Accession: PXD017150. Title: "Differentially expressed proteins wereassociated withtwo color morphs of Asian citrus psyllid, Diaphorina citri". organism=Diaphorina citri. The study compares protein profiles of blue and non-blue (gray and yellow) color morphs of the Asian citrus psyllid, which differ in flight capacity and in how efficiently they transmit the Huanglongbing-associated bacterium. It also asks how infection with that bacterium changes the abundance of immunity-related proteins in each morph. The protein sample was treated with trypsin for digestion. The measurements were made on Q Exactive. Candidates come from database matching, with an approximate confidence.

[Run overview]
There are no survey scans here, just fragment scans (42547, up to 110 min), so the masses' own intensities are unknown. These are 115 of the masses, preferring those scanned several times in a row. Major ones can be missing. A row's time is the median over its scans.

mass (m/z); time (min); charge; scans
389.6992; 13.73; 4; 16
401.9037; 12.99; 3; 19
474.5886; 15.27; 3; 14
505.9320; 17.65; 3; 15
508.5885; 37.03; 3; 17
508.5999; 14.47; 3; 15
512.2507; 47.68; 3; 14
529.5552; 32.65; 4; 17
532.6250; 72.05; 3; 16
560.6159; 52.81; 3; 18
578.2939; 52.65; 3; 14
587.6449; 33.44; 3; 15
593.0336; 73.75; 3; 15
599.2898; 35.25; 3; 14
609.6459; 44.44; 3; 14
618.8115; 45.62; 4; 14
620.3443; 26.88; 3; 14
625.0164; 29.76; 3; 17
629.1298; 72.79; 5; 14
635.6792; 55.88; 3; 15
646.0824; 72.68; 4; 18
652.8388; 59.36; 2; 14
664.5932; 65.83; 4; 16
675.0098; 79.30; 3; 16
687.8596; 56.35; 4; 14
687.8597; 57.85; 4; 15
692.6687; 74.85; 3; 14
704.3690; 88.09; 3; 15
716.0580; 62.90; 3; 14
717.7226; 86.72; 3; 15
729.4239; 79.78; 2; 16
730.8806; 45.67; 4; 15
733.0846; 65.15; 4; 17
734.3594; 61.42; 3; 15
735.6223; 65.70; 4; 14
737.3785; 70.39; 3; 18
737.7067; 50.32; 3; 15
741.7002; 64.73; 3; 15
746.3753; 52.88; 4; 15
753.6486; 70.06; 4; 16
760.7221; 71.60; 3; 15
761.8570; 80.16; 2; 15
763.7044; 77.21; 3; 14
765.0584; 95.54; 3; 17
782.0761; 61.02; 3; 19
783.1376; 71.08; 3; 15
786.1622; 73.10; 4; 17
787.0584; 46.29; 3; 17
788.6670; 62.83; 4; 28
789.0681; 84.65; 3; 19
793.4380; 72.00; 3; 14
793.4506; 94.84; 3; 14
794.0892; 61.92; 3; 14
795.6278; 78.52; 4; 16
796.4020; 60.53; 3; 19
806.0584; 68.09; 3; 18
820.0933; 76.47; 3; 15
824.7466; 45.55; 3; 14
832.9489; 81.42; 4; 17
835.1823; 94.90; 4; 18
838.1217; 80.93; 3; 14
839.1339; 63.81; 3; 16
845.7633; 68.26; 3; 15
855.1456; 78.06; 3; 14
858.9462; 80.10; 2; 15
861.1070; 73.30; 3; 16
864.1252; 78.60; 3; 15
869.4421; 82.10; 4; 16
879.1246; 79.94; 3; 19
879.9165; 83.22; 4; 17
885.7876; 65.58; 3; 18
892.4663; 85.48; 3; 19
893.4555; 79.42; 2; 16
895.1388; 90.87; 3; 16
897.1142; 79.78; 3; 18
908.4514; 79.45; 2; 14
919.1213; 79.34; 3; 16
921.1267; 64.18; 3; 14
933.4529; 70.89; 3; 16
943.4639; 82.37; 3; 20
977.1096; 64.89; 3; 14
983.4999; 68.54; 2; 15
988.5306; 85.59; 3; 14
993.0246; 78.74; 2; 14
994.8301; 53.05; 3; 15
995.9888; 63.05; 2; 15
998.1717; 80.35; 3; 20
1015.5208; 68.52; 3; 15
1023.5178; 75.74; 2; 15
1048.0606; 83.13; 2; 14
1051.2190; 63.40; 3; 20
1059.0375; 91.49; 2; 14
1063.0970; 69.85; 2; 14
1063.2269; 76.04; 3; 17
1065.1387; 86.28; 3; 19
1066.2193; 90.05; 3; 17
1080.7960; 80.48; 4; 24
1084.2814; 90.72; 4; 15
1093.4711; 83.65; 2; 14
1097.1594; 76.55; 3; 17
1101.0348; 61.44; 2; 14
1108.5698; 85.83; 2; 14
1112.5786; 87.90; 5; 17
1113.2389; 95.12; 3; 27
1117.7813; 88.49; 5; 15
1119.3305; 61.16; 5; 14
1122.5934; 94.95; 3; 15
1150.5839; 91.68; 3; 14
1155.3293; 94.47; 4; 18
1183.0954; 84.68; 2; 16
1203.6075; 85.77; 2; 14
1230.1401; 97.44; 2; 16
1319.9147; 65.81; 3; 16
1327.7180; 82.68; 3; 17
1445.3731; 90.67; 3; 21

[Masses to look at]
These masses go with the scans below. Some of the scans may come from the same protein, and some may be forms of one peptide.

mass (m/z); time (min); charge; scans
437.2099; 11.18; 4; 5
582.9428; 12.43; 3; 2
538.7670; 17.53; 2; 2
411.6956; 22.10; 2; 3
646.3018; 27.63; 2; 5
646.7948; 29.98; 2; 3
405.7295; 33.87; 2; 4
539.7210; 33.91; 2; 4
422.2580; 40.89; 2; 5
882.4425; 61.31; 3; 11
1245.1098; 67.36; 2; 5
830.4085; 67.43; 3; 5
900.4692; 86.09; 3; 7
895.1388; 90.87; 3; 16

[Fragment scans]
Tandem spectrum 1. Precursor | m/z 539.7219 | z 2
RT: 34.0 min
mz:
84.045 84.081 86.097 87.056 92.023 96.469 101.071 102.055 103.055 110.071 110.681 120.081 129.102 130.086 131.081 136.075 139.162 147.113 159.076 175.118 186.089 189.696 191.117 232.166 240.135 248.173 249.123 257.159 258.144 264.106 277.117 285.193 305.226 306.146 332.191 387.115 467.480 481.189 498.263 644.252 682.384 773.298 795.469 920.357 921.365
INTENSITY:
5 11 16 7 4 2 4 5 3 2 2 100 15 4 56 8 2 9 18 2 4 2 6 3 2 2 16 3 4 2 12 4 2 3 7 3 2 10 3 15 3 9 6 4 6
Peak assignments: 120.081 -> imm(F), 131.081 -> a2, 159.076 -> b2, 249.123 -> int(FE-CO), 129.102 -> y1-H2O, 644.252 -> y5, 277.117 -> int(FE), 84.081 -> imm(K-NH3), 481.189 -> y4, 147.113 -> y1, 773.298 -> y6, 136.075 -> imm(Y), 332.191 -> y3, 102.055 -> imm(E), 84.045 -> imm(E-H2O), 130.086 -> y1-NH3, 920.357 -> y7, 101.071 -> imm(Q), 258.144 -> y2-NH3, 186.089 -> int(GQ), 306.146 -> b3, 257.159 -> y2-H2O
Possible sequences:
#1 SAFEYC(mmts)GQK 0.99
Source protein: L-glutamate gamma-semialdehyde dehydrogenase (LOC103514504, A0A3Q0J968)

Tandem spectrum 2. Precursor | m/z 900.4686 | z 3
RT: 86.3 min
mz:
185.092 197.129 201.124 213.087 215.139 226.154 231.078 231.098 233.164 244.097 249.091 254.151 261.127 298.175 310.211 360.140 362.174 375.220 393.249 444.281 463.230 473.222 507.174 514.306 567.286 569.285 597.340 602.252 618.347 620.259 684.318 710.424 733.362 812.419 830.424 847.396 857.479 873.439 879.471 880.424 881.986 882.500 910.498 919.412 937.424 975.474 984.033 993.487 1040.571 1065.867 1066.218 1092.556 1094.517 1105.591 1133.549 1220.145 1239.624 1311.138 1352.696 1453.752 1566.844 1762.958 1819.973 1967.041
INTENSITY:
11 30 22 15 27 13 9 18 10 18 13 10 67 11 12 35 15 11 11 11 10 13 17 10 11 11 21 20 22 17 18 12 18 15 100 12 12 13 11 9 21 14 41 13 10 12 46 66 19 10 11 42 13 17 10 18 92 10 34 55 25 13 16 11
Peak assignments: 830.424 -> y7, 1239.624 -> y10, 261.127 -> b2, 993.487 -> y8, 1453.752 -> y12, 984.033 -> y17++, 1092.556 -> y9, 910.498 -> y16++, 360.140 -> int(TEE), 1352.696 -> y11, 197.129 -> b2-CH4SO, 215.139 -> int(LT), 1566.844 -> y13, 618.347 -> y5, 881.986 -> y15++, 602.252 -> b5-H2O, 1040.571 -> y18++, 1220.145 -> y21++, 733.362 -> y6, 231.098 -> int(TE), 684.318 -> int(PDKDLD), 620.259 -> b5, 1105.591 -> b19++, 507.174 -> int(M(ox)TEE), 1819.973 -> y16, 362.174 -> b3, 213.087 -> int(PD), 812.419 -> y7-H2O, 873.439 -> b8-CH4SO, 249.091 -> int(M(ox)T), 1762.958 -> y15, 919.412 -> b8-H2O, 473.222 -> y4-NH3, 310.211 -> int(PVL), 975.474 -> y8-H2O, 375.220 -> y3, 298.175 -> b3-CH4SO, 1967.041 -> b17, 185.092 -> int(PD-CO), 254.151 -> int(GPV), 937.424 -> b8, 1133.549 -> b10, 880.424 -> b7, 231.078 -> int(M(ox)T-H2O)
Possible sequences:
#1 IM(ox)TEEIFGPVLTIFVYPDKDLDK 0.99
Source protein: L-glutamate gamma-semialdehyde dehydrogenase (LOC103514504, A0A3Q0J968)

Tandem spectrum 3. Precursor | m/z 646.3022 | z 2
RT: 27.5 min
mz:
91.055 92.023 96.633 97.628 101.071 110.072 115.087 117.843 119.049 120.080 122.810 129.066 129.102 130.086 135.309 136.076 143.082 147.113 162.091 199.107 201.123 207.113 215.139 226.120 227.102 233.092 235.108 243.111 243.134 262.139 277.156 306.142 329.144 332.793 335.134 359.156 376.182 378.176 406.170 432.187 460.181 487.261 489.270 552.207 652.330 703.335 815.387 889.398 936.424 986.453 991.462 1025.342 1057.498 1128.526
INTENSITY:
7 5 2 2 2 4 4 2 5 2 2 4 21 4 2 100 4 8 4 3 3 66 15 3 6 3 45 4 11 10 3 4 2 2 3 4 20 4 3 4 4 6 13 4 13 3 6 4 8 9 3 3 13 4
Peak assignments: 136.076 -> imm(Y), 207.113 -> a2, 235.108 -> b2, 129.102 -> y1-H2O, 376.182 -> y3, 489.270 -> y4, 1057.498 -> y9, 652.330 -> y5, 262.139 -> y2, 986.453 -> y8, 147.113 -> y1, 815.387 -> y6, 1128.526 -> y10, 243.111 -> int(AGN), 129.066 -> int(AG), 115.087 -> int(AA-CO), 460.181 -> b5-NH3, 130.086 -> y1-NH3, 143.082 -> int(AA), 359.156 -> y3-NH3, 306.142 -> b3, 406.170 -> int(AGNY), 277.156 -> int(YI), 335.134 -> int(GNY), 101.071 -> int(AG-CO)
Possible sequences:
#1 YAAGNYYINDK 0.99
Source protein: L-glutamate gamma-semialdehyde dehydrogenase (LOC103514504, A0A3Q0J968)

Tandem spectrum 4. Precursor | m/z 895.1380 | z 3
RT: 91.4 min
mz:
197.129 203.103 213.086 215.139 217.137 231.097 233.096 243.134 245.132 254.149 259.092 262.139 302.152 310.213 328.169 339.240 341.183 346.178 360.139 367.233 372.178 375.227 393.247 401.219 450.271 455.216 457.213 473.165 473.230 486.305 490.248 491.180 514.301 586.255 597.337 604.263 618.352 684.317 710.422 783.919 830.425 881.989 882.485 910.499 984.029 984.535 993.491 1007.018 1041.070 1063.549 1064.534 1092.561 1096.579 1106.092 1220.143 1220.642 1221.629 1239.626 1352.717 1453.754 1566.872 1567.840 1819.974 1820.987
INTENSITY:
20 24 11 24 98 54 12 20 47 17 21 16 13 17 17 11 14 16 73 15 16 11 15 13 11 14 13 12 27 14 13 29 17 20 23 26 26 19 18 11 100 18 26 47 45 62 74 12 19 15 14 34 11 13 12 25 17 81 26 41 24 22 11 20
Compared with scan 2, this peptide measures about 15.99 Da lighter. Shared peaks include scan 2's y11, y12, y13, y15++, y16, y16++, y17++ and y21++. Shifted by that mass: scan 2's b2 to 245.132, b3 to 346.178, b5 to 604.263.
Peak assignments: 830.425 -> y7, 217.137 -> a2, 1239.626 -> y10, 993.491 -> y8, 360.139 -> int(TEE), 984.535 -> y17++ isotope, 231.097 -> int(TE), 245.132 -> b2, 910.499 -> y16++, 984.029 -> y17++, 1453.754 -> y12, 1092.561 -> y9, 491.180 -> int(MTEE), 473.230 -> y4-NH3, 604.263 -> b5, 618.352 -> y5, 882.485 -> y15++ isotope, 1352.717 -> y11, 1220.642 -> y21++ isotope, 1566.872 -> y13, 203.103 -> int(TE-CO), 215.139 -> int(LT), 259.092 -> int(EE), 197.129 -> int(PV), 586.255 -> b5-H2O, 243.134 -> int(EI), 1820.987 -> y16 isotope, 684.317 -> int(PDKDLD), 881.989 -> y15++, 1221.629 -> y10-H2O, 328.169 -> b3-H2O, 310.213 -> int(PVL), 254.149 -> int(GPV), 346.178 -> b3, 262.139 -> y2, 372.178 -> int(EEI), 367.233 -> int(GPVL), 341.183 -> int(PDK), 490.248 -> y4, 401.219 -> int(FGPV), 302.152 -> int(FGP), 457.213 -> b4-H2O, 233.096 -> int(MT), 1220.143 -> y21++, 1819.974 -> y16, 375.227 -> y3, 783.919 -> y13++, 213.086 -> int(PD), 1096.579 -> y19-NH3++
Possible sequences:
#1 IMTEEIFGPVLTIFVYPDKDLDK 0.99
Source protein: L-glutamate gamma-semialdehyde dehydrogenase (LOC103514504, A0A3Q0J968)

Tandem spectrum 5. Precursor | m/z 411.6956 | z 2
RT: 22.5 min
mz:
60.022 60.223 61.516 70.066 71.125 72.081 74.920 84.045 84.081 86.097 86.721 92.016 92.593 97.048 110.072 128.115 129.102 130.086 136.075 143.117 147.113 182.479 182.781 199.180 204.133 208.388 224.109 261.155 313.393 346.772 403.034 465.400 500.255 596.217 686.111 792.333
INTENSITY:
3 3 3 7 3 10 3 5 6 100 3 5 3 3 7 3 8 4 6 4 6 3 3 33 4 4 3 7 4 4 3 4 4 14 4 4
Peak assignments: 86.097 -> imm(L/I), 199.180 -> a2, 596.217 -> y6, 129.102 -> y1-H2O, 261.155 -> y3, 84.081 -> imm(K-NH3), 147.113 -> y1, 84.045 -> imm(E-H2O), 204.133 -> y2, 130.086 -> y1-NH3
Possible sequences:
#1 LIGEC(mmts)GGK 0.95
Source protein: L-glutamate gamma-semialdehyde dehydrogenase (LOC103514504, A0A3Q0J968)

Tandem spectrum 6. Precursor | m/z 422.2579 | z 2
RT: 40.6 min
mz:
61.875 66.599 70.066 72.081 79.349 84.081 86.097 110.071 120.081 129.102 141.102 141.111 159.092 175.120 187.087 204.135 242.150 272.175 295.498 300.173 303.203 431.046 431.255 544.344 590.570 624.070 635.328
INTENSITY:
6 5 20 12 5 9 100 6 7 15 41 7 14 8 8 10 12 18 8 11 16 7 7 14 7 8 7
Peak assignments: 86.097 -> imm(L/I), 272.175 -> a2, 303.203 -> y3, 129.102 -> y1-H2O, 159.092 -> imm(W), 544.344 -> y5, 242.150 -> int(LQ), 72.081 -> imm(V), 300.173 -> b2, 204.135 -> y2, 84.081 -> imm(K-NH3), 431.255 -> y4
Possible sequences:
#1 LWLQVGK 0.98
Source protein: L-glutamate gamma-semialdehyde dehydrogenase (LOC103514504, A0A3Q0J968)

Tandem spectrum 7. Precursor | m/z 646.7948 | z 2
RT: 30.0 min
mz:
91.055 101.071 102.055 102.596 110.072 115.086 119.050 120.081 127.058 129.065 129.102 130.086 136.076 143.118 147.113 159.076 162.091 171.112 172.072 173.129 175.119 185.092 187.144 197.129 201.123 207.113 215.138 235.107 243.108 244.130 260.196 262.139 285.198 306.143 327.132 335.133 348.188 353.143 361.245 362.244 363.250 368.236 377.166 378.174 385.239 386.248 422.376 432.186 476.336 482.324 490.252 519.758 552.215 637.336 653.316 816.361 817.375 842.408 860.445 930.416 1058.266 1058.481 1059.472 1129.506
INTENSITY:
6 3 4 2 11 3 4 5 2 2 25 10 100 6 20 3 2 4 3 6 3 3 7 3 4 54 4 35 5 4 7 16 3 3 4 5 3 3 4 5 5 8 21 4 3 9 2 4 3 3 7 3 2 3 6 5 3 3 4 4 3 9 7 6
Compared with scan 3, this peptide measures about 0.99 Da heavier. The peaks in common include scan 3's b2, b3, y1 and y2. Shifted by that mass: scan 3's y3 to 377.166, y4 to 490.252, y5 to 653.316, y6 to 816.361, y9 to 1058.481.
Peak assignments: 136.076 -> imm(Y), 207.113 -> a2, 235.107 -> b2, 129.102 -> y1-H2O, 377.166 -> y3, 147.113 -> y1, 262.139 -> y2, 130.086 -> y1-NH3, 1058.481 -> y9, 490.252 -> y4, 1129.506 -> y10, 653.316 -> y5, 816.361 -> y6, 243.108 -> int(AGN), 335.133 -> int(GNY), 930.416 -> y7, 244.130 -> y2-H2O, 327.132 -> int(YY), 306.143 -> b3, 101.071 -> int(AG-CO), 172.072 -> int(GN), 129.065 -> int(AG)
Possible sequences:
#1 YAAGNYYIN(deam)DK 0.99
Source protein: L-glutamate gamma-semialdehyde dehydrogenase (LOC103514504, A0A3Q0J968)

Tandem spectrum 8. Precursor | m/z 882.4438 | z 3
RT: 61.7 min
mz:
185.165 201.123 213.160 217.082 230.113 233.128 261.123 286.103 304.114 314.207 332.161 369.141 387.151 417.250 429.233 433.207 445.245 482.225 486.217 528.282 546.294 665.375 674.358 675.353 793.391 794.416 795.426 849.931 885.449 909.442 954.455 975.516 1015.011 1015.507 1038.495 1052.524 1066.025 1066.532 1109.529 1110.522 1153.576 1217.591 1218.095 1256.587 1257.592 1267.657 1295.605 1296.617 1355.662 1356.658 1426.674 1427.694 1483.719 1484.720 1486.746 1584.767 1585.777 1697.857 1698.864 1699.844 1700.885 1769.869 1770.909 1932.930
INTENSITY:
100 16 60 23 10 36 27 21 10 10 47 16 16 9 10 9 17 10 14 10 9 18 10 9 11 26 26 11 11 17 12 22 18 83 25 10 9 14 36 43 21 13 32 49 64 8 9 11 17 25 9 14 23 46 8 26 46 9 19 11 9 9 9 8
Peak assignments: 185.165 -> a2, 1257.592 -> y10 isotope, 213.160 -> b2, 1256.587 -> y10, 332.161 -> int(PYA), 1585.777 -> y14 isotope, 1109.529 -> y9, 795.426 -> y6 isotope, 794.416 -> y6, 1584.767 -> y14, 1356.658 -> y11 isotope, 1038.495 -> y8, 1483.719 -> y13, 286.103 -> int(TDS-H2O), 665.375 -> y5, 1015.011 -> y18++, 1355.662 -> y11, 909.442 -> y7, 445.245 -> int(PYAL), 304.114 -> int(TDS), 429.233 -> b4, 230.113 -> int(TGA), 314.207 -> b3, 546.294 -> int(PYALT), 433.207 -> int(TPYA), 1697.857 -> y15
Possible sequences:
#1 IVTDSTPYALTGAVFAEDESFQKR 0.99
Source protein: L-glutamate gamma-semialdehyde dehydrogenase (LOC103514504, A0A3Q0J968)

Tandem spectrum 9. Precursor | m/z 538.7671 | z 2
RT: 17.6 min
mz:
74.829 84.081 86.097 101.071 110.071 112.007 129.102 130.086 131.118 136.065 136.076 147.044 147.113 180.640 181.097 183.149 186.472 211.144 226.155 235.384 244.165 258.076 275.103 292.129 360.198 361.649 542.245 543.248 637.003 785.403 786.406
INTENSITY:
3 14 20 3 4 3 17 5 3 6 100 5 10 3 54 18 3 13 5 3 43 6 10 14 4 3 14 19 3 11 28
Peak assignments: 136.076 -> imm(Y), 244.165 -> y2, 86.097 -> imm(L/I), 183.149 -> int(PI-CO), 129.102 -> y1-H2O, 542.245 -> int(PISED), 84.081 -> imm(K-NH3), 292.129 -> b2, 211.144 -> int(PI), 785.403 -> y7, 275.103 -> b2-NH3, 147.113 -> y1, 226.155 -> y2-H2O, 130.086 -> y1-NH3, 101.071 -> imm(Q)
Possible sequences:
#1 YQPISEDPK 0.90
Source protein: L-glutamate gamma-semialdehyde dehydrogenase (LOC103514504, A0A3Q0J968)

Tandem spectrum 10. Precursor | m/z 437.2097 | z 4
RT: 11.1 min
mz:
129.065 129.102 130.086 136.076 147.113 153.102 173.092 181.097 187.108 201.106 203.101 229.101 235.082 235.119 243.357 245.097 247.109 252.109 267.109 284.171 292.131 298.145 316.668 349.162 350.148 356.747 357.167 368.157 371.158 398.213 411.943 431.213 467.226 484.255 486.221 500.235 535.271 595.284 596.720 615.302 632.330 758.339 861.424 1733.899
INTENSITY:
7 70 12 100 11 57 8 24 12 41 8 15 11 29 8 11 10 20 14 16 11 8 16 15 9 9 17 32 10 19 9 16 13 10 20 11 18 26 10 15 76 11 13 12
Peak assignments: 136.076 -> imm(Y), 632.330 -> y5, 129.102 -> y1-H2O, 201.106 -> int(PM-CO), 368.157 -> b3, 235.119 -> int(PH), 595.284 -> b5, 252.109 -> int(HN), 486.221 -> y8-NH3++, 398.213 -> y3, 535.271 -> y4, 284.171 -> y2, 316.668 -> y5++, 615.302 -> y5-NH3, 349.162 -> int(PHN), 229.101 -> int(PM), 267.109 -> int(EH), 467.226 -> b4, 130.086 -> y1-NH3, 292.131 -> int(QY), 147.113 -> y1, 758.339 -> b6, 371.158 -> b6-NH3++, 350.148 -> b3-H2O, 203.101 -> a2, 298.145 -> b5++
Possible sequences:
#1 TEHVQYQPMPHNHK 0.99
Source protein: L-glutamate gamma-semialdehyde dehydrogenase (LOC103514504, A0A3Q0J968)

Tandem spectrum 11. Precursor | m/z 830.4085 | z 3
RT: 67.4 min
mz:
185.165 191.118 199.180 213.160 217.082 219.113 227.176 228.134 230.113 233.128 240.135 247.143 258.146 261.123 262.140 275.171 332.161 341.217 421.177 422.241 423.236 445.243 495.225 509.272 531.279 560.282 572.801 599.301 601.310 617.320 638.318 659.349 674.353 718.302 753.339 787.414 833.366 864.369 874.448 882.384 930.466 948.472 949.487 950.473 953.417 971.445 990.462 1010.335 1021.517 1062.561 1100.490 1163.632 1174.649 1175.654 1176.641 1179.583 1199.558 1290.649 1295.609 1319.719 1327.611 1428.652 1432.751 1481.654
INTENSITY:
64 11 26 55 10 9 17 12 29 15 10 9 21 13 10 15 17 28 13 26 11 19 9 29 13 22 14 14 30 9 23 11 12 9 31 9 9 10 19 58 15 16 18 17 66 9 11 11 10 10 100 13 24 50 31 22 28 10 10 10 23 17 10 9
Compared with scan 8, the neutral mass is about 156.11 Da lighter. Recurring here: that scan's b2. Shifted by that mass: that scan's y5 to 509.272 (y4 here), y6 to 638.318 (y5 here), y7 to 753.339 (y6 here), y8 to 882.384 (y7 here), y9 to 953.417 (y8 here).
Peak assignments: 1100.490 -> y9, 953.417 -> y8, 185.165 -> a2, 882.384 -> y7, 213.160 -> b2, 753.339 -> y6, 230.113 -> int(TGA), 509.272 -> y4, 1199.558 -> y10, 422.241 -> y3, 1327.611 -> y12, 638.318 -> y5, 1179.583 -> y22-H2O++, 258.146 -> y2-NH3, 445.243 -> int(PYAL), 1428.652 -> y13, 332.161 -> int(PYA), 948.472 -> b9, 930.466 -> b9-H2O, 233.128 -> int(PY-CO), 275.171 -> y2, 599.301 -> b6-H2O, 261.123 -> int(PY), 228.134 -> int(GAV), 191.118 -> int(FA-CO), 1290.649 -> b13, 217.082 -> int(TD), 864.369 -> y7-H2O, 617.320 -> b6, 247.143 -> int(VF), 219.113 -> int(FA)
Possible sequences:
#1 IVTDSTPYALTGAVFAEDESFQK 0.99
Source protein: L-glutamate gamma-semialdehyde dehydrogenase (LOC103514504, A0A3Q0J968)

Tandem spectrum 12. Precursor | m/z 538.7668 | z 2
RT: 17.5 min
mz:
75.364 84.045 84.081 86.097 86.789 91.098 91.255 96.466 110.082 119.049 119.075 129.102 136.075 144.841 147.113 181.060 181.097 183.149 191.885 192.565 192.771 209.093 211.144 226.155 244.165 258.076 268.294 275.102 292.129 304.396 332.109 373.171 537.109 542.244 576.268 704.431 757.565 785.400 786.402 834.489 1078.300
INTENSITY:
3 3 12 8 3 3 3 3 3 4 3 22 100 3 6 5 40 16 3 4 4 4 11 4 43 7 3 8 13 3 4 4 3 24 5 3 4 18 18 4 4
The same precursor as scan 9 and at about the same time. Recurring here: scan 9's b2, y1, y2 and y7.
Peak assignments: 136.075 -> imm(Y), 244.165 -> y2, 542.244 -> int(PISED), 129.102 -> y1-H2O, 785.400 -> y7, 183.149 -> int(PI-CO), 292.129 -> b2, 84.081 -> imm(K-NH3), 211.144 -> int(PI), 275.102 -> b2-NH3, 86.097 -> imm(L/I), 147.113 -> y1, 332.109 -> int(SED), 226.155 -> y2-H2O, 84.045 -> imm(E-H2O)
Possible sequences:
#1 YQPISEDPK 0.90
Source protein: L-glutamate gamma-semialdehyde dehydrogenase (LOC103514504, A0A3Q0J968)

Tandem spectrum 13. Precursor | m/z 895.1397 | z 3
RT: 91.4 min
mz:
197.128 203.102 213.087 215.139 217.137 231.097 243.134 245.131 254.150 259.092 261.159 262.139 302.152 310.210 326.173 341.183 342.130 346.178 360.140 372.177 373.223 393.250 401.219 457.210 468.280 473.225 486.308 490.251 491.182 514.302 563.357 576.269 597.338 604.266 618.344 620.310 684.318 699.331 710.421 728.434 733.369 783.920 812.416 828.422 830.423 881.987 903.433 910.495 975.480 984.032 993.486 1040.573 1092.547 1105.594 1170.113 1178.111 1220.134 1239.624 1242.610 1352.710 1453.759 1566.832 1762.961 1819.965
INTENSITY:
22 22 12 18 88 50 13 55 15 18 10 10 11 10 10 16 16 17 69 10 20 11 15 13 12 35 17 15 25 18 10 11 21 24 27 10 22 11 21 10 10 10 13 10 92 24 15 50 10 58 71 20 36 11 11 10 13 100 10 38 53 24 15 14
Same precursor as scan 4 and at about the same time. The peaks in common include scan 4's y11, y12, y13++, y15++, y16, y16++, y17++ and y21++.
Peak assignments: 1239.624 -> y10, 830.423 -> y7, 217.137 -> a2, 993.486 -> y8, 360.140 -> int(TEE), 984.032 -> y17++, 245.131 -> b2, 1453.759 -> y12, 231.097 -> int(TE), 910.495 -> y16++, 1352.710 -> y11, 1092.547 -> y9, 473.225 -> y4-NH3, 618.344 -> y5, 491.182 -> int(MTEE), 604.266 -> b5, 881.987 -> y15++, 1566.832 -> y13, 203.102 -> int(TE-CO), 684.318 -> int(PDKDLD), 197.128 -> int(PV), 1040.573 -> y18++, 259.092 -> int(EE), 215.139 -> int(LT), 346.178 -> b3, 341.183 -> int(PDK), 342.130 -> int(TEE-H2O), 490.251 -> y4, 401.219 -> int(FGPV), 903.433 -> b8-H2O, 1762.961 -> y15, 254.150 -> int(GPV), 1819.965 -> y16, 1220.134 -> y21++, 457.210 -> b4-H2O, 243.134 -> int(EI), 812.416 -> y7-H2O, 213.087 -> int(PD), 302.152 -> int(FGP), 576.269 -> a5, 699.331 -> b6-H2O, 262.139 -> y2, 310.210 -> int(PVL), 261.159 -> int(IF), 975.480 -> y8-H2O, 783.920 -> y13++, 620.310 -> y10++, 372.177 -> int(EEI), 733.369 -> y6
Possible sequences:
#1 IMTEEIFGPVLTIFVYPDKDLDK 0.99
Source protein: L-glutamate gamma-semialdehyde dehydrogenase (LOC103514504, A0A3Q0J968)

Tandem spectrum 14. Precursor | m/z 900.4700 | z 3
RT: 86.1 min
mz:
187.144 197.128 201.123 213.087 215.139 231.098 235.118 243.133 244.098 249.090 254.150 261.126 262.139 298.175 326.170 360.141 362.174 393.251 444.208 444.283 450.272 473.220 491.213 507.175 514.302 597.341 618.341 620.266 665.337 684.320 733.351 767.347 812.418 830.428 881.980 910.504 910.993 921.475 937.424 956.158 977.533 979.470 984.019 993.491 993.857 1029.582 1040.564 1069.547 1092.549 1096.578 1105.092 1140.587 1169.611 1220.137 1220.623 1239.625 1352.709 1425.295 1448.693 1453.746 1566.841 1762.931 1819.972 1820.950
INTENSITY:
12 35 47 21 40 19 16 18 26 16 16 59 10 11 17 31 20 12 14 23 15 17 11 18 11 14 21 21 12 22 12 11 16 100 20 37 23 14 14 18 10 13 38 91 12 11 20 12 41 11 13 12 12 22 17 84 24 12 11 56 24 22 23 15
Same precursor as scan 2 and at about the same time. The peaks in common include that scan's y13, y15, y15++, y16, y16++, y17++, y18++ and y21++.
Peak assignments: 830.428 -> y7, 993.491 -> y8, 1239.625 -> y10, 261.126 -> b2, 1453.746 -> y12, 1092.549 -> y9, 215.139 -> int(LT), 984.019 -> y17++, 910.504 -> y16++, 197.128 -> b2-CH4SO, 360.141 -> int(TEE), 1352.709 -> y11, 1566.841 -> y13, 1819.972 -> y16, 1762.931 -> y15, 684.320 -> int(PDKDLD), 1220.137 -> y21++, 618.341 -> y5, 213.087 -> int(PD), 620.266 -> b5, 1040.564 -> y18++, 362.174 -> b3, 881.980 -> y15++, 231.098 -> int(TE), 243.133 -> int(EI), 507.175 -> int(M(ox)TEE), 473.220 -> y4-NH3, 812.418 -> y7-H2O, 254.150 -> int(GPV), 249.090 -> int(M(ox)T), 937.424 -> b8, 1105.092 -> y19++, 1169.611 -> y20++, 733.351 -> b6, 1069.547 -> b10-CH4SO, 187.144 -> int(LT-CO), 298.175 -> b3-CH4SO, 491.213 -> b4, 1096.578 -> b19-H2O++, 262.139 -> y2
Possible sequences:
#1 IM(ox)TEEIFGPVLTIFVYPDKDLDK 0.99
Source protein: L-glutamate gamma-semialdehyde dehydrogenase (LOC103514504, A0A3Q0J968)

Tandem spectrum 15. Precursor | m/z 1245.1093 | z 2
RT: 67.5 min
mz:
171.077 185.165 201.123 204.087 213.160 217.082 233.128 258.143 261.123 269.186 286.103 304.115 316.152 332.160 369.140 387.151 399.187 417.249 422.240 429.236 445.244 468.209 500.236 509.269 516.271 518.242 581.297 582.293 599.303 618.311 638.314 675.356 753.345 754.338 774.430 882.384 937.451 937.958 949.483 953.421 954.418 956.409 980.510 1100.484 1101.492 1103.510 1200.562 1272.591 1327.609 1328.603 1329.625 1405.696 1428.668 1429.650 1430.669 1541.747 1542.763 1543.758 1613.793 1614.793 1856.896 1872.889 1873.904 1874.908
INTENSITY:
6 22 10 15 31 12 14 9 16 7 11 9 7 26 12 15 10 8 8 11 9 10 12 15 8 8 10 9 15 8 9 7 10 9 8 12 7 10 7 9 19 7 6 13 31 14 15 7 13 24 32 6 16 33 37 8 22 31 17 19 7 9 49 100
Same neutral mass as scan 11, at another charge and at about the same time. Shared peaks include scan 11's y4, y5, y6, y7, y8, y9, y12 and y13.
Peak assignments: 213.160 -> b2, 332.160 -> int(PYA), 185.165 -> a2, 1428.668 -> y13, 509.269 -> y4, 599.303 -> b6-H2O, 1327.609 -> y12, 1100.484 -> y9, 882.384 -> y7, 286.103 -> int(TDS-H2O), 429.236 -> b4, 753.345 -> y6, 304.115 -> int(TDS), 638.314 -> y5, 1872.889 -> y17, 445.244 -> int(PYAL), 258.143 -> y2-NH3, 953.421 -> y8, 516.271 -> b5, 422.240 -> y3, 1541.747 -> y14, 316.152 -> int(VTD)
Possible sequences:
#1 IVTDSTPYALTGAVFAEDESFQK 0.99
Source protein: L-glutamate gamma-semialdehyde dehydrogenase (LOC103514504, A0A3Q0J968)

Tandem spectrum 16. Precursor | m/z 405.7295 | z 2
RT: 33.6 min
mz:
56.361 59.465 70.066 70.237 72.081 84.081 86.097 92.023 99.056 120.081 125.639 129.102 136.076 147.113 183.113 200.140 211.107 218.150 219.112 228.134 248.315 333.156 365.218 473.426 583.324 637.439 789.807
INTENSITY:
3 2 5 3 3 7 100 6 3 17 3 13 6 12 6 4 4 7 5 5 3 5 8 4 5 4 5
Peak assignments: 86.097 -> imm(L/I), 120.081 -> imm(F), 129.102 -> y1-H2O, 147.113 -> y1, 365.218 -> y3, 218.150 -> y2, 84.081 -> imm(K-NH3), 228.134 -> b2, 333.156 -> int(NAF), 583.324 -> y5, 219.112 -> int(AF), 211.107 -> b2-NH3, 200.140 -> a2
Possible sequences:
#1 LNAFFAK 0.65
#2 other 0.35
Source protein: L-glutamate gamma-semialdehyde dehydrogenase (LOC103514504, A0A3Q0J968), if the peptide is right

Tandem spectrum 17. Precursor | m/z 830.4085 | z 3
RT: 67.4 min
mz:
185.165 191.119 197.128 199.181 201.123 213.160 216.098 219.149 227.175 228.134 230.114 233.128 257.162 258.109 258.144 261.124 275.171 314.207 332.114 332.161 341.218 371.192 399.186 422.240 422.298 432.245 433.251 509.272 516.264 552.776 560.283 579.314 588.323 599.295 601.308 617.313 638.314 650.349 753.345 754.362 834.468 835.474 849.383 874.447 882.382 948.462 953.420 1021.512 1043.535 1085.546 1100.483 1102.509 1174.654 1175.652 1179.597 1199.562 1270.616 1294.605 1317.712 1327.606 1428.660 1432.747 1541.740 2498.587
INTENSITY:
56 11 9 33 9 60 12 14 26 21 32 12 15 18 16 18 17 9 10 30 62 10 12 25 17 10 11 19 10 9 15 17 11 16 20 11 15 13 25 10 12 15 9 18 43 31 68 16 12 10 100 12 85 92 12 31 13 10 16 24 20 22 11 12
Same precursor as scan 11 and at about the same time. Recurring here: scan 11's y5, y6, y7, y8, y9, y10, y12 and y13.
Peak assignments: 1100.483 -> y9, 953.420 -> y8, 213.160 -> b2, 185.165 -> a2, 882.382 -> y7, 230.114 -> int(TGA), 1199.562 -> y10, 948.462 -> b9, 332.161 -> int(PYA), 753.345 -> y6, 422.240 -> y3, 1327.606 -> y12, 228.134 -> int(GAV), 1428.660 -> y13, 509.272 -> y4, 261.124 -> int(PY), 275.171 -> y2, 258.144 -> y2-NH3, 638.314 -> y5, 257.162 -> y2-H2O, 233.128 -> int(PY-CO), 1043.535 -> b10-H2O, 617.313 -> b6, 1541.740 -> y14, 516.264 -> b5, 314.207 -> b3, 201.123 -> int(VT)
Possible sequences:
#1 IVTDSTPYALTGAVFAEDESFQK 0.99
Source protein: L-glutamate gamma-semialdehyde dehydrogenase (LOC103514504, A0A3Q0J968)

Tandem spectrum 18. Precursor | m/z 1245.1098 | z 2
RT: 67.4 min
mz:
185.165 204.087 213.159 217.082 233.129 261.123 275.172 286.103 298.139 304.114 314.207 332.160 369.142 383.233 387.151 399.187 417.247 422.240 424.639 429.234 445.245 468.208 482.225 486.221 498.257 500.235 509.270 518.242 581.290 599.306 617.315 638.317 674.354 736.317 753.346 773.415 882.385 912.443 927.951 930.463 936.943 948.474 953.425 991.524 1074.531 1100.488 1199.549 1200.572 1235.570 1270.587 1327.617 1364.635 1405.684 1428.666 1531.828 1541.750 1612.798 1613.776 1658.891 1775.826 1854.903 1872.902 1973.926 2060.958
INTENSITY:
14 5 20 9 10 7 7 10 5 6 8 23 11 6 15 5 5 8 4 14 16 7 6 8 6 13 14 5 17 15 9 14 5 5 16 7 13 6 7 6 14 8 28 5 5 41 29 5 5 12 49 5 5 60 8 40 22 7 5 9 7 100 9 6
The same precursor as scan 15 and at about the same time. The peaks in common include scan 15's y6, y7, y8, y9, y12, y13, y14 and y17.
Peak assignments: 1872.902 -> y17, 1428.666 -> y13, 1327.617 -> y12, 1100.488 -> y9, 1541.750 -> y14, 1199.549 -> y10, 953.425 -> y8, 332.160 -> int(PYA), 1612.798 -> y15, 213.159 -> b2, 445.245 -> int(PYAL), 753.346 -> y6, 599.306 -> b6-H2O, 509.270 -> y4, 936.943 -> y17++, 638.317 -> y5, 429.234 -> b4, 185.165 -> a2, 882.385 -> y7, 1270.587 -> y11, 233.129 -> int(PY-CO), 286.103 -> int(TDS-H2O), 217.082 -> int(TD), 1775.826 -> y16, 617.315 -> b6, 1973.926 -> y18, 314.207 -> b3, 948.474 -> b9, 422.240 -> y3, 1854.903 -> y17-H2O, 261.123 -> int(PY), 275.172 -> y2, 927.951 -> y17-H2O++, 498.257 -> b5-H2O, 2060.958 -> y19, 304.114 -> int(TDS), 930.463 -> b9-H2O, 736.317 -> y6-NH3
Possible sequences:
#1 IVTDSTPYALTGAVFAEDESFQK 0.99
Source protein: L-glutamate gamma-semialdehyde dehydrogenase (LOC103514504, A0A3Q0J968)

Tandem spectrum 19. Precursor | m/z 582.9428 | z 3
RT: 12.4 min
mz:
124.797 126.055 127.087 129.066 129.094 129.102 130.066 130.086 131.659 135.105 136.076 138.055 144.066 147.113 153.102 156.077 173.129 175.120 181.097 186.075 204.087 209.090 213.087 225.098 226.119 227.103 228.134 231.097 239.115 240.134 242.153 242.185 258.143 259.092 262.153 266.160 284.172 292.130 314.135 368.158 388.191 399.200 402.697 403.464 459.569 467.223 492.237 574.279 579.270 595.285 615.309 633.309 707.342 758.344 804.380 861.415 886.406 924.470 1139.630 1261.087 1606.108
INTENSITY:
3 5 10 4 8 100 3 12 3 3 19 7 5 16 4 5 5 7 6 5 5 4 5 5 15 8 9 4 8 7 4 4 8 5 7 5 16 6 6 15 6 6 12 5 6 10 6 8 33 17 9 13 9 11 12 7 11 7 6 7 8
Against scan 10, the neutral mass is about 1.00 Da heavier. Recurring here: scan 10's b3, b4, b5, b6, y1 and y2. Shifted by that mass: that scan's y3 to 399.200.
Peak assignments: 129.102 -> y1-H2O, 136.076 -> imm(Y), 595.285 -> b5, 147.113 -> y1, 284.172 -> y2, 368.158 -> b3, 633.309 -> y5, 130.086 -> y1-NH3, 886.406 -> b7, 758.344 -> b6, 467.223 -> b4, 861.415 -> y7, 492.237 -> b8++, 399.200 -> y3, 266.160 -> y2-H2O, 213.087 -> b2-H2O, 231.097 -> b2
Possible sequences:
#1 TEHVQYQPMPHN(deam)HK 0.90
Source protein: L-glutamate gamma-semialdehyde dehydrogenase (LOC103514504, A0A3Q0J968)

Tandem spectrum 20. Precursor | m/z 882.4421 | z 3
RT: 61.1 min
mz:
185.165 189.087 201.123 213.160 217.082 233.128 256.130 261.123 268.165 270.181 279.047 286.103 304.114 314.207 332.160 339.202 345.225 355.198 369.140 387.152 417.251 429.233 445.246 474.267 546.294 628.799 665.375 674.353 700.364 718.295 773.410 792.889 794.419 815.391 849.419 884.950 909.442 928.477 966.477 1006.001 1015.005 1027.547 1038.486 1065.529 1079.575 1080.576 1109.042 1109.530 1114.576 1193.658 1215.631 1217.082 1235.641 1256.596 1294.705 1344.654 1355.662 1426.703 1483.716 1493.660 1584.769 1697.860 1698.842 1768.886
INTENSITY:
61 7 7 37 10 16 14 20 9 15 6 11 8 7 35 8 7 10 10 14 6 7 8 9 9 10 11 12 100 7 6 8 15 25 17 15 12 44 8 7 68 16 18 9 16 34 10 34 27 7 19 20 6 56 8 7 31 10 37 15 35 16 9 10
The same precursor as scan 8. The peaks in common include that scan's y8, y9, y10, y11, y13, y14, y15 and y18++.
Peak assignments: 1015.005 -> y18++, 185.165 -> a2, 1256.596 -> y10, 1483.716 -> y13, 213.160 -> b2, 332.160 -> int(PYA), 1584.769 -> y14, 1109.530 -> y9, 1355.662 -> y11, 261.123 -> int(PY), 1217.082 -> y22++, 1038.486 -> y8, 849.419 -> y15++, 233.128 -> int(PY-CO), 1697.860 -> y15, 794.419 -> y6, 884.950 -> y16++, 909.442 -> y7, 665.375 -> y5, 286.103 -> int(TDS-H2O), 1426.703 -> y12, 1109.042 -> y20++, 1768.886 -> y16, 628.799 -> y10++, 217.082 -> int(TD), 1065.529 -> y19++, 546.294 -> int(PYALT), 792.889 -> y14++, 445.246 -> int(PYAL), 966.477 -> y17++, 304.114 -> int(TDS), 201.123 -> int(VT), 1006.001 -> y18-H2O++, 314.207 -> b3, 189.087 -> int(ST), 429.233 -> b4
Possible sequences:
#1 IVTDSTPYALTGAVFAEDESFQKR 0.99
Source protein: L-glutamate gamma-semialdehyde dehydrogenase (LOC103514504, A0A3Q0J968)
Apparently also in the isolation window: GLVC(mmts)ETSVLDPEEGIR, charge 2, m/z 881.92; its peaks: 270.181 -> b3, 345.225 -> y3, 474.267 -> y4, 700.364 -> y6, 815.391 -> y7, 928.477 -> y8, 1027.547 -> y9, 1114.576 -> y10, 1493.660 -> y13

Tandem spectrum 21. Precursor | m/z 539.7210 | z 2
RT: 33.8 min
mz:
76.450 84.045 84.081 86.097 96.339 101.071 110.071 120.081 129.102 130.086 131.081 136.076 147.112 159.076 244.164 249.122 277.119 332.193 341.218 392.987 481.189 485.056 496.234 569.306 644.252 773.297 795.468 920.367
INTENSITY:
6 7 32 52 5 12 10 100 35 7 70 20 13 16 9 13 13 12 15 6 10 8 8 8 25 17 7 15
Same precursor as scan 1 and at about the same time. Recurring here: scan 1's b2, y1, y3, y4, y5, y6 and y7.
Peak assignments: 120.081 -> imm(F), 131.081 -> a2, 129.102 -> y1-H2O, 84.081 -> imm(K-NH3), 644.252 -> y5, 136.076 -> imm(Y), 773.297 -> y6, 159.076 -> b2, 920.367 -> y7, 249.122 -> int(FE-CO), 277.119 -> int(FE), 147.112 -> y1, 332.193 -> y3, 101.071 -> imm(Q), 481.189 -> y4, 130.086 -> y1-NH3, 84.045 -> imm(E-H2O)
Possible sequences:
#1 SAFEYC(mmts)GQK 0.99
Source protein: L-glutamate gamma-semialdehyde dehydrogenase (LOC103514504, A0A3Q0J968)

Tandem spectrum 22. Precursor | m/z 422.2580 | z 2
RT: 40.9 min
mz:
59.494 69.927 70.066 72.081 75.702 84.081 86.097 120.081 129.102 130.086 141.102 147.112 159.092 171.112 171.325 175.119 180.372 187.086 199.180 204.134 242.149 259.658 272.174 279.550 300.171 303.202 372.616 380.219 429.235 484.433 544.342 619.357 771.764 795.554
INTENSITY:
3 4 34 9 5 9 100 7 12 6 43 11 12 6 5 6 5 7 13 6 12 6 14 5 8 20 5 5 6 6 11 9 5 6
The same precursor as scan 6 and at about the same time. Recurring here: scan 6's b2, y2, y3 and y5.
Peak assignments: 86.097 -> imm(L/I), 303.202 -> y3, 272.174 -> a2, 242.149 -> int(LQ), 159.092 -> imm(W), 129.102 -> y1-H2O, 544.342 -> y5, 147.112 -> y1, 84.081 -> imm(K-NH3), 72.081 -> imm(V), 300.171 -> b2, 130.086 -> y1-NH3, 204.134 -> y2
Possible sequences:
#1 LWLQVGK 0.90
Source protein: L-glutamate gamma-semialdehyde dehydrogenase (LOC103514504, A0A3Q0J968)

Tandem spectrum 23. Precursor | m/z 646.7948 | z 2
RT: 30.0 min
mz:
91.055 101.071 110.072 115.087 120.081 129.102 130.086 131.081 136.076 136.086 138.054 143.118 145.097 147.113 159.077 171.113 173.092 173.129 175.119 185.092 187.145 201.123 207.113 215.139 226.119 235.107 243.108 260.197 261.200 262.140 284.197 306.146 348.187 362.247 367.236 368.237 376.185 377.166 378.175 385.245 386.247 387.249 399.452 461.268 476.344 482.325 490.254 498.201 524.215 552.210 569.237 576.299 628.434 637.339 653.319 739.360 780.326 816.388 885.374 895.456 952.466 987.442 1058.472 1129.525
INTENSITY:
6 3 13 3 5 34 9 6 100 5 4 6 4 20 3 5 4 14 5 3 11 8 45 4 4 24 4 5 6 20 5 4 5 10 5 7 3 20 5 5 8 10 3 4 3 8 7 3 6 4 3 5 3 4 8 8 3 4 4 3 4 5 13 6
Same precursor as scan 7 and at about the same time. Recurring here: scan 7's b3, y1, y2, y3, y4, y5, y9 and y10.
Peak assignments: 136.076 -> imm(Y), 207.113 -> a2, 129.102 -> y1-H2O, 235.107 -> b2, 262.140 -> y2, 147.113 -> y1, 377.166 -> y3, 1058.472 -> y9, 130.086 -> y1-NH3, 653.319 -> y5, 490.254 -> y4, 1129.525 -> y10, 987.442 -> y8, 816.388 -> y6, 243.108 -> int(AGN), 306.146 -> b3, 498.201 -> int(GNYY)
Possible sequences:
#1 YAAGNYYIN(deam)DK 0.99
Source protein: L-glutamate gamma-semialdehyde dehydrogenase (LOC103514504, A0A3Q0J968)

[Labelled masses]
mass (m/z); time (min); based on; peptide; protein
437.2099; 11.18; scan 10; TEHVQYQPMPHNHK; L-glutamate gamma-semialdehyde dehydrogenase (A0A3Q0J968)
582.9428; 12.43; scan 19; TEHVQYQPMPHN(deam)HK; L-glutamate gamma-semialdehyde dehydrogenase (A0A3Q0J968)
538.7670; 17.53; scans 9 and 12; YQPISEDPK; L-glutamate gamma-semialdehyde dehydrogenase (A0A3Q0J968)
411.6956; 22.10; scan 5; LIGEC(mmts)GGK; L-glutamate gamma-semialdehyde dehydrogenase (A0A3Q0J968)
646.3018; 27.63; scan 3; YAAGNYYINDK; L-glutamate gamma-semialdehyde dehydrogenase (A0A3Q0J968)
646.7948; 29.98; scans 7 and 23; YAAGNYYIN(deam)DK; L-glutamate gamma-semialdehyde dehydrogenase (A0A3Q0J968)
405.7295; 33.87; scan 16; LNAFFAK (uncertain); L-glutamate gamma-semialdehyde dehydrogenase (A0A3Q0J968), if the peptide is right
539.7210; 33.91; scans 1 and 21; SAFEYC(mmts)GQK; L-glutamate gamma-semialdehyde dehydrogenase (A0A3Q0J968)
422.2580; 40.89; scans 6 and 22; LWLQVGK; L-glutamate gamma-semialdehyde dehydrogenase (A0A3Q0J968)
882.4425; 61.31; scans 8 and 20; IVTDSTPYALTGAVFAEDESFQKR; L-glutamate gamma-semialdehyde dehydrogenase (A0A3Q0J968)
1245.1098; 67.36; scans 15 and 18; IVTDSTPYALTGAVFAEDESFQK; L-glutamate gamma-semialdehyde dehydrogenase (A0A3Q0J968)
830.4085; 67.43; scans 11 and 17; IVTDSTPYALTGAVFAEDESFQK; L-glutamate gamma-semialdehyde dehydrogenase (A0A3Q0J968)
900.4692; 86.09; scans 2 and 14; IM(ox)TEEIFGPVLTIFVYPDKDLDK; L-glutamate gamma-semialdehyde dehydrogenase (A0A3Q0J968)
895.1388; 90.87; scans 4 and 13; IMTEEIFGPVLTIFVYPDKDLDK; L-glutamate gamma-semialdehyde dehydrogenase (A0A3Q0J968)

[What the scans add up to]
- Scans 1, 2, 3, 4, 5, 6, 7, 8, 9, 10, 11, 12, 13, 14, 15, 17, 18, 19, 20, 21, 22 and 23: 9 peptides of L-glutamate gamma-semialdehyde dehydrogenase (LOC103514504, A0A3Q0J968). These scans cover residues 60-73, 101-109, 122-132, 262-268, 279-286, 307-315, 423-445 and 449-472 of its 543 residues. Scan 16 may belong here too.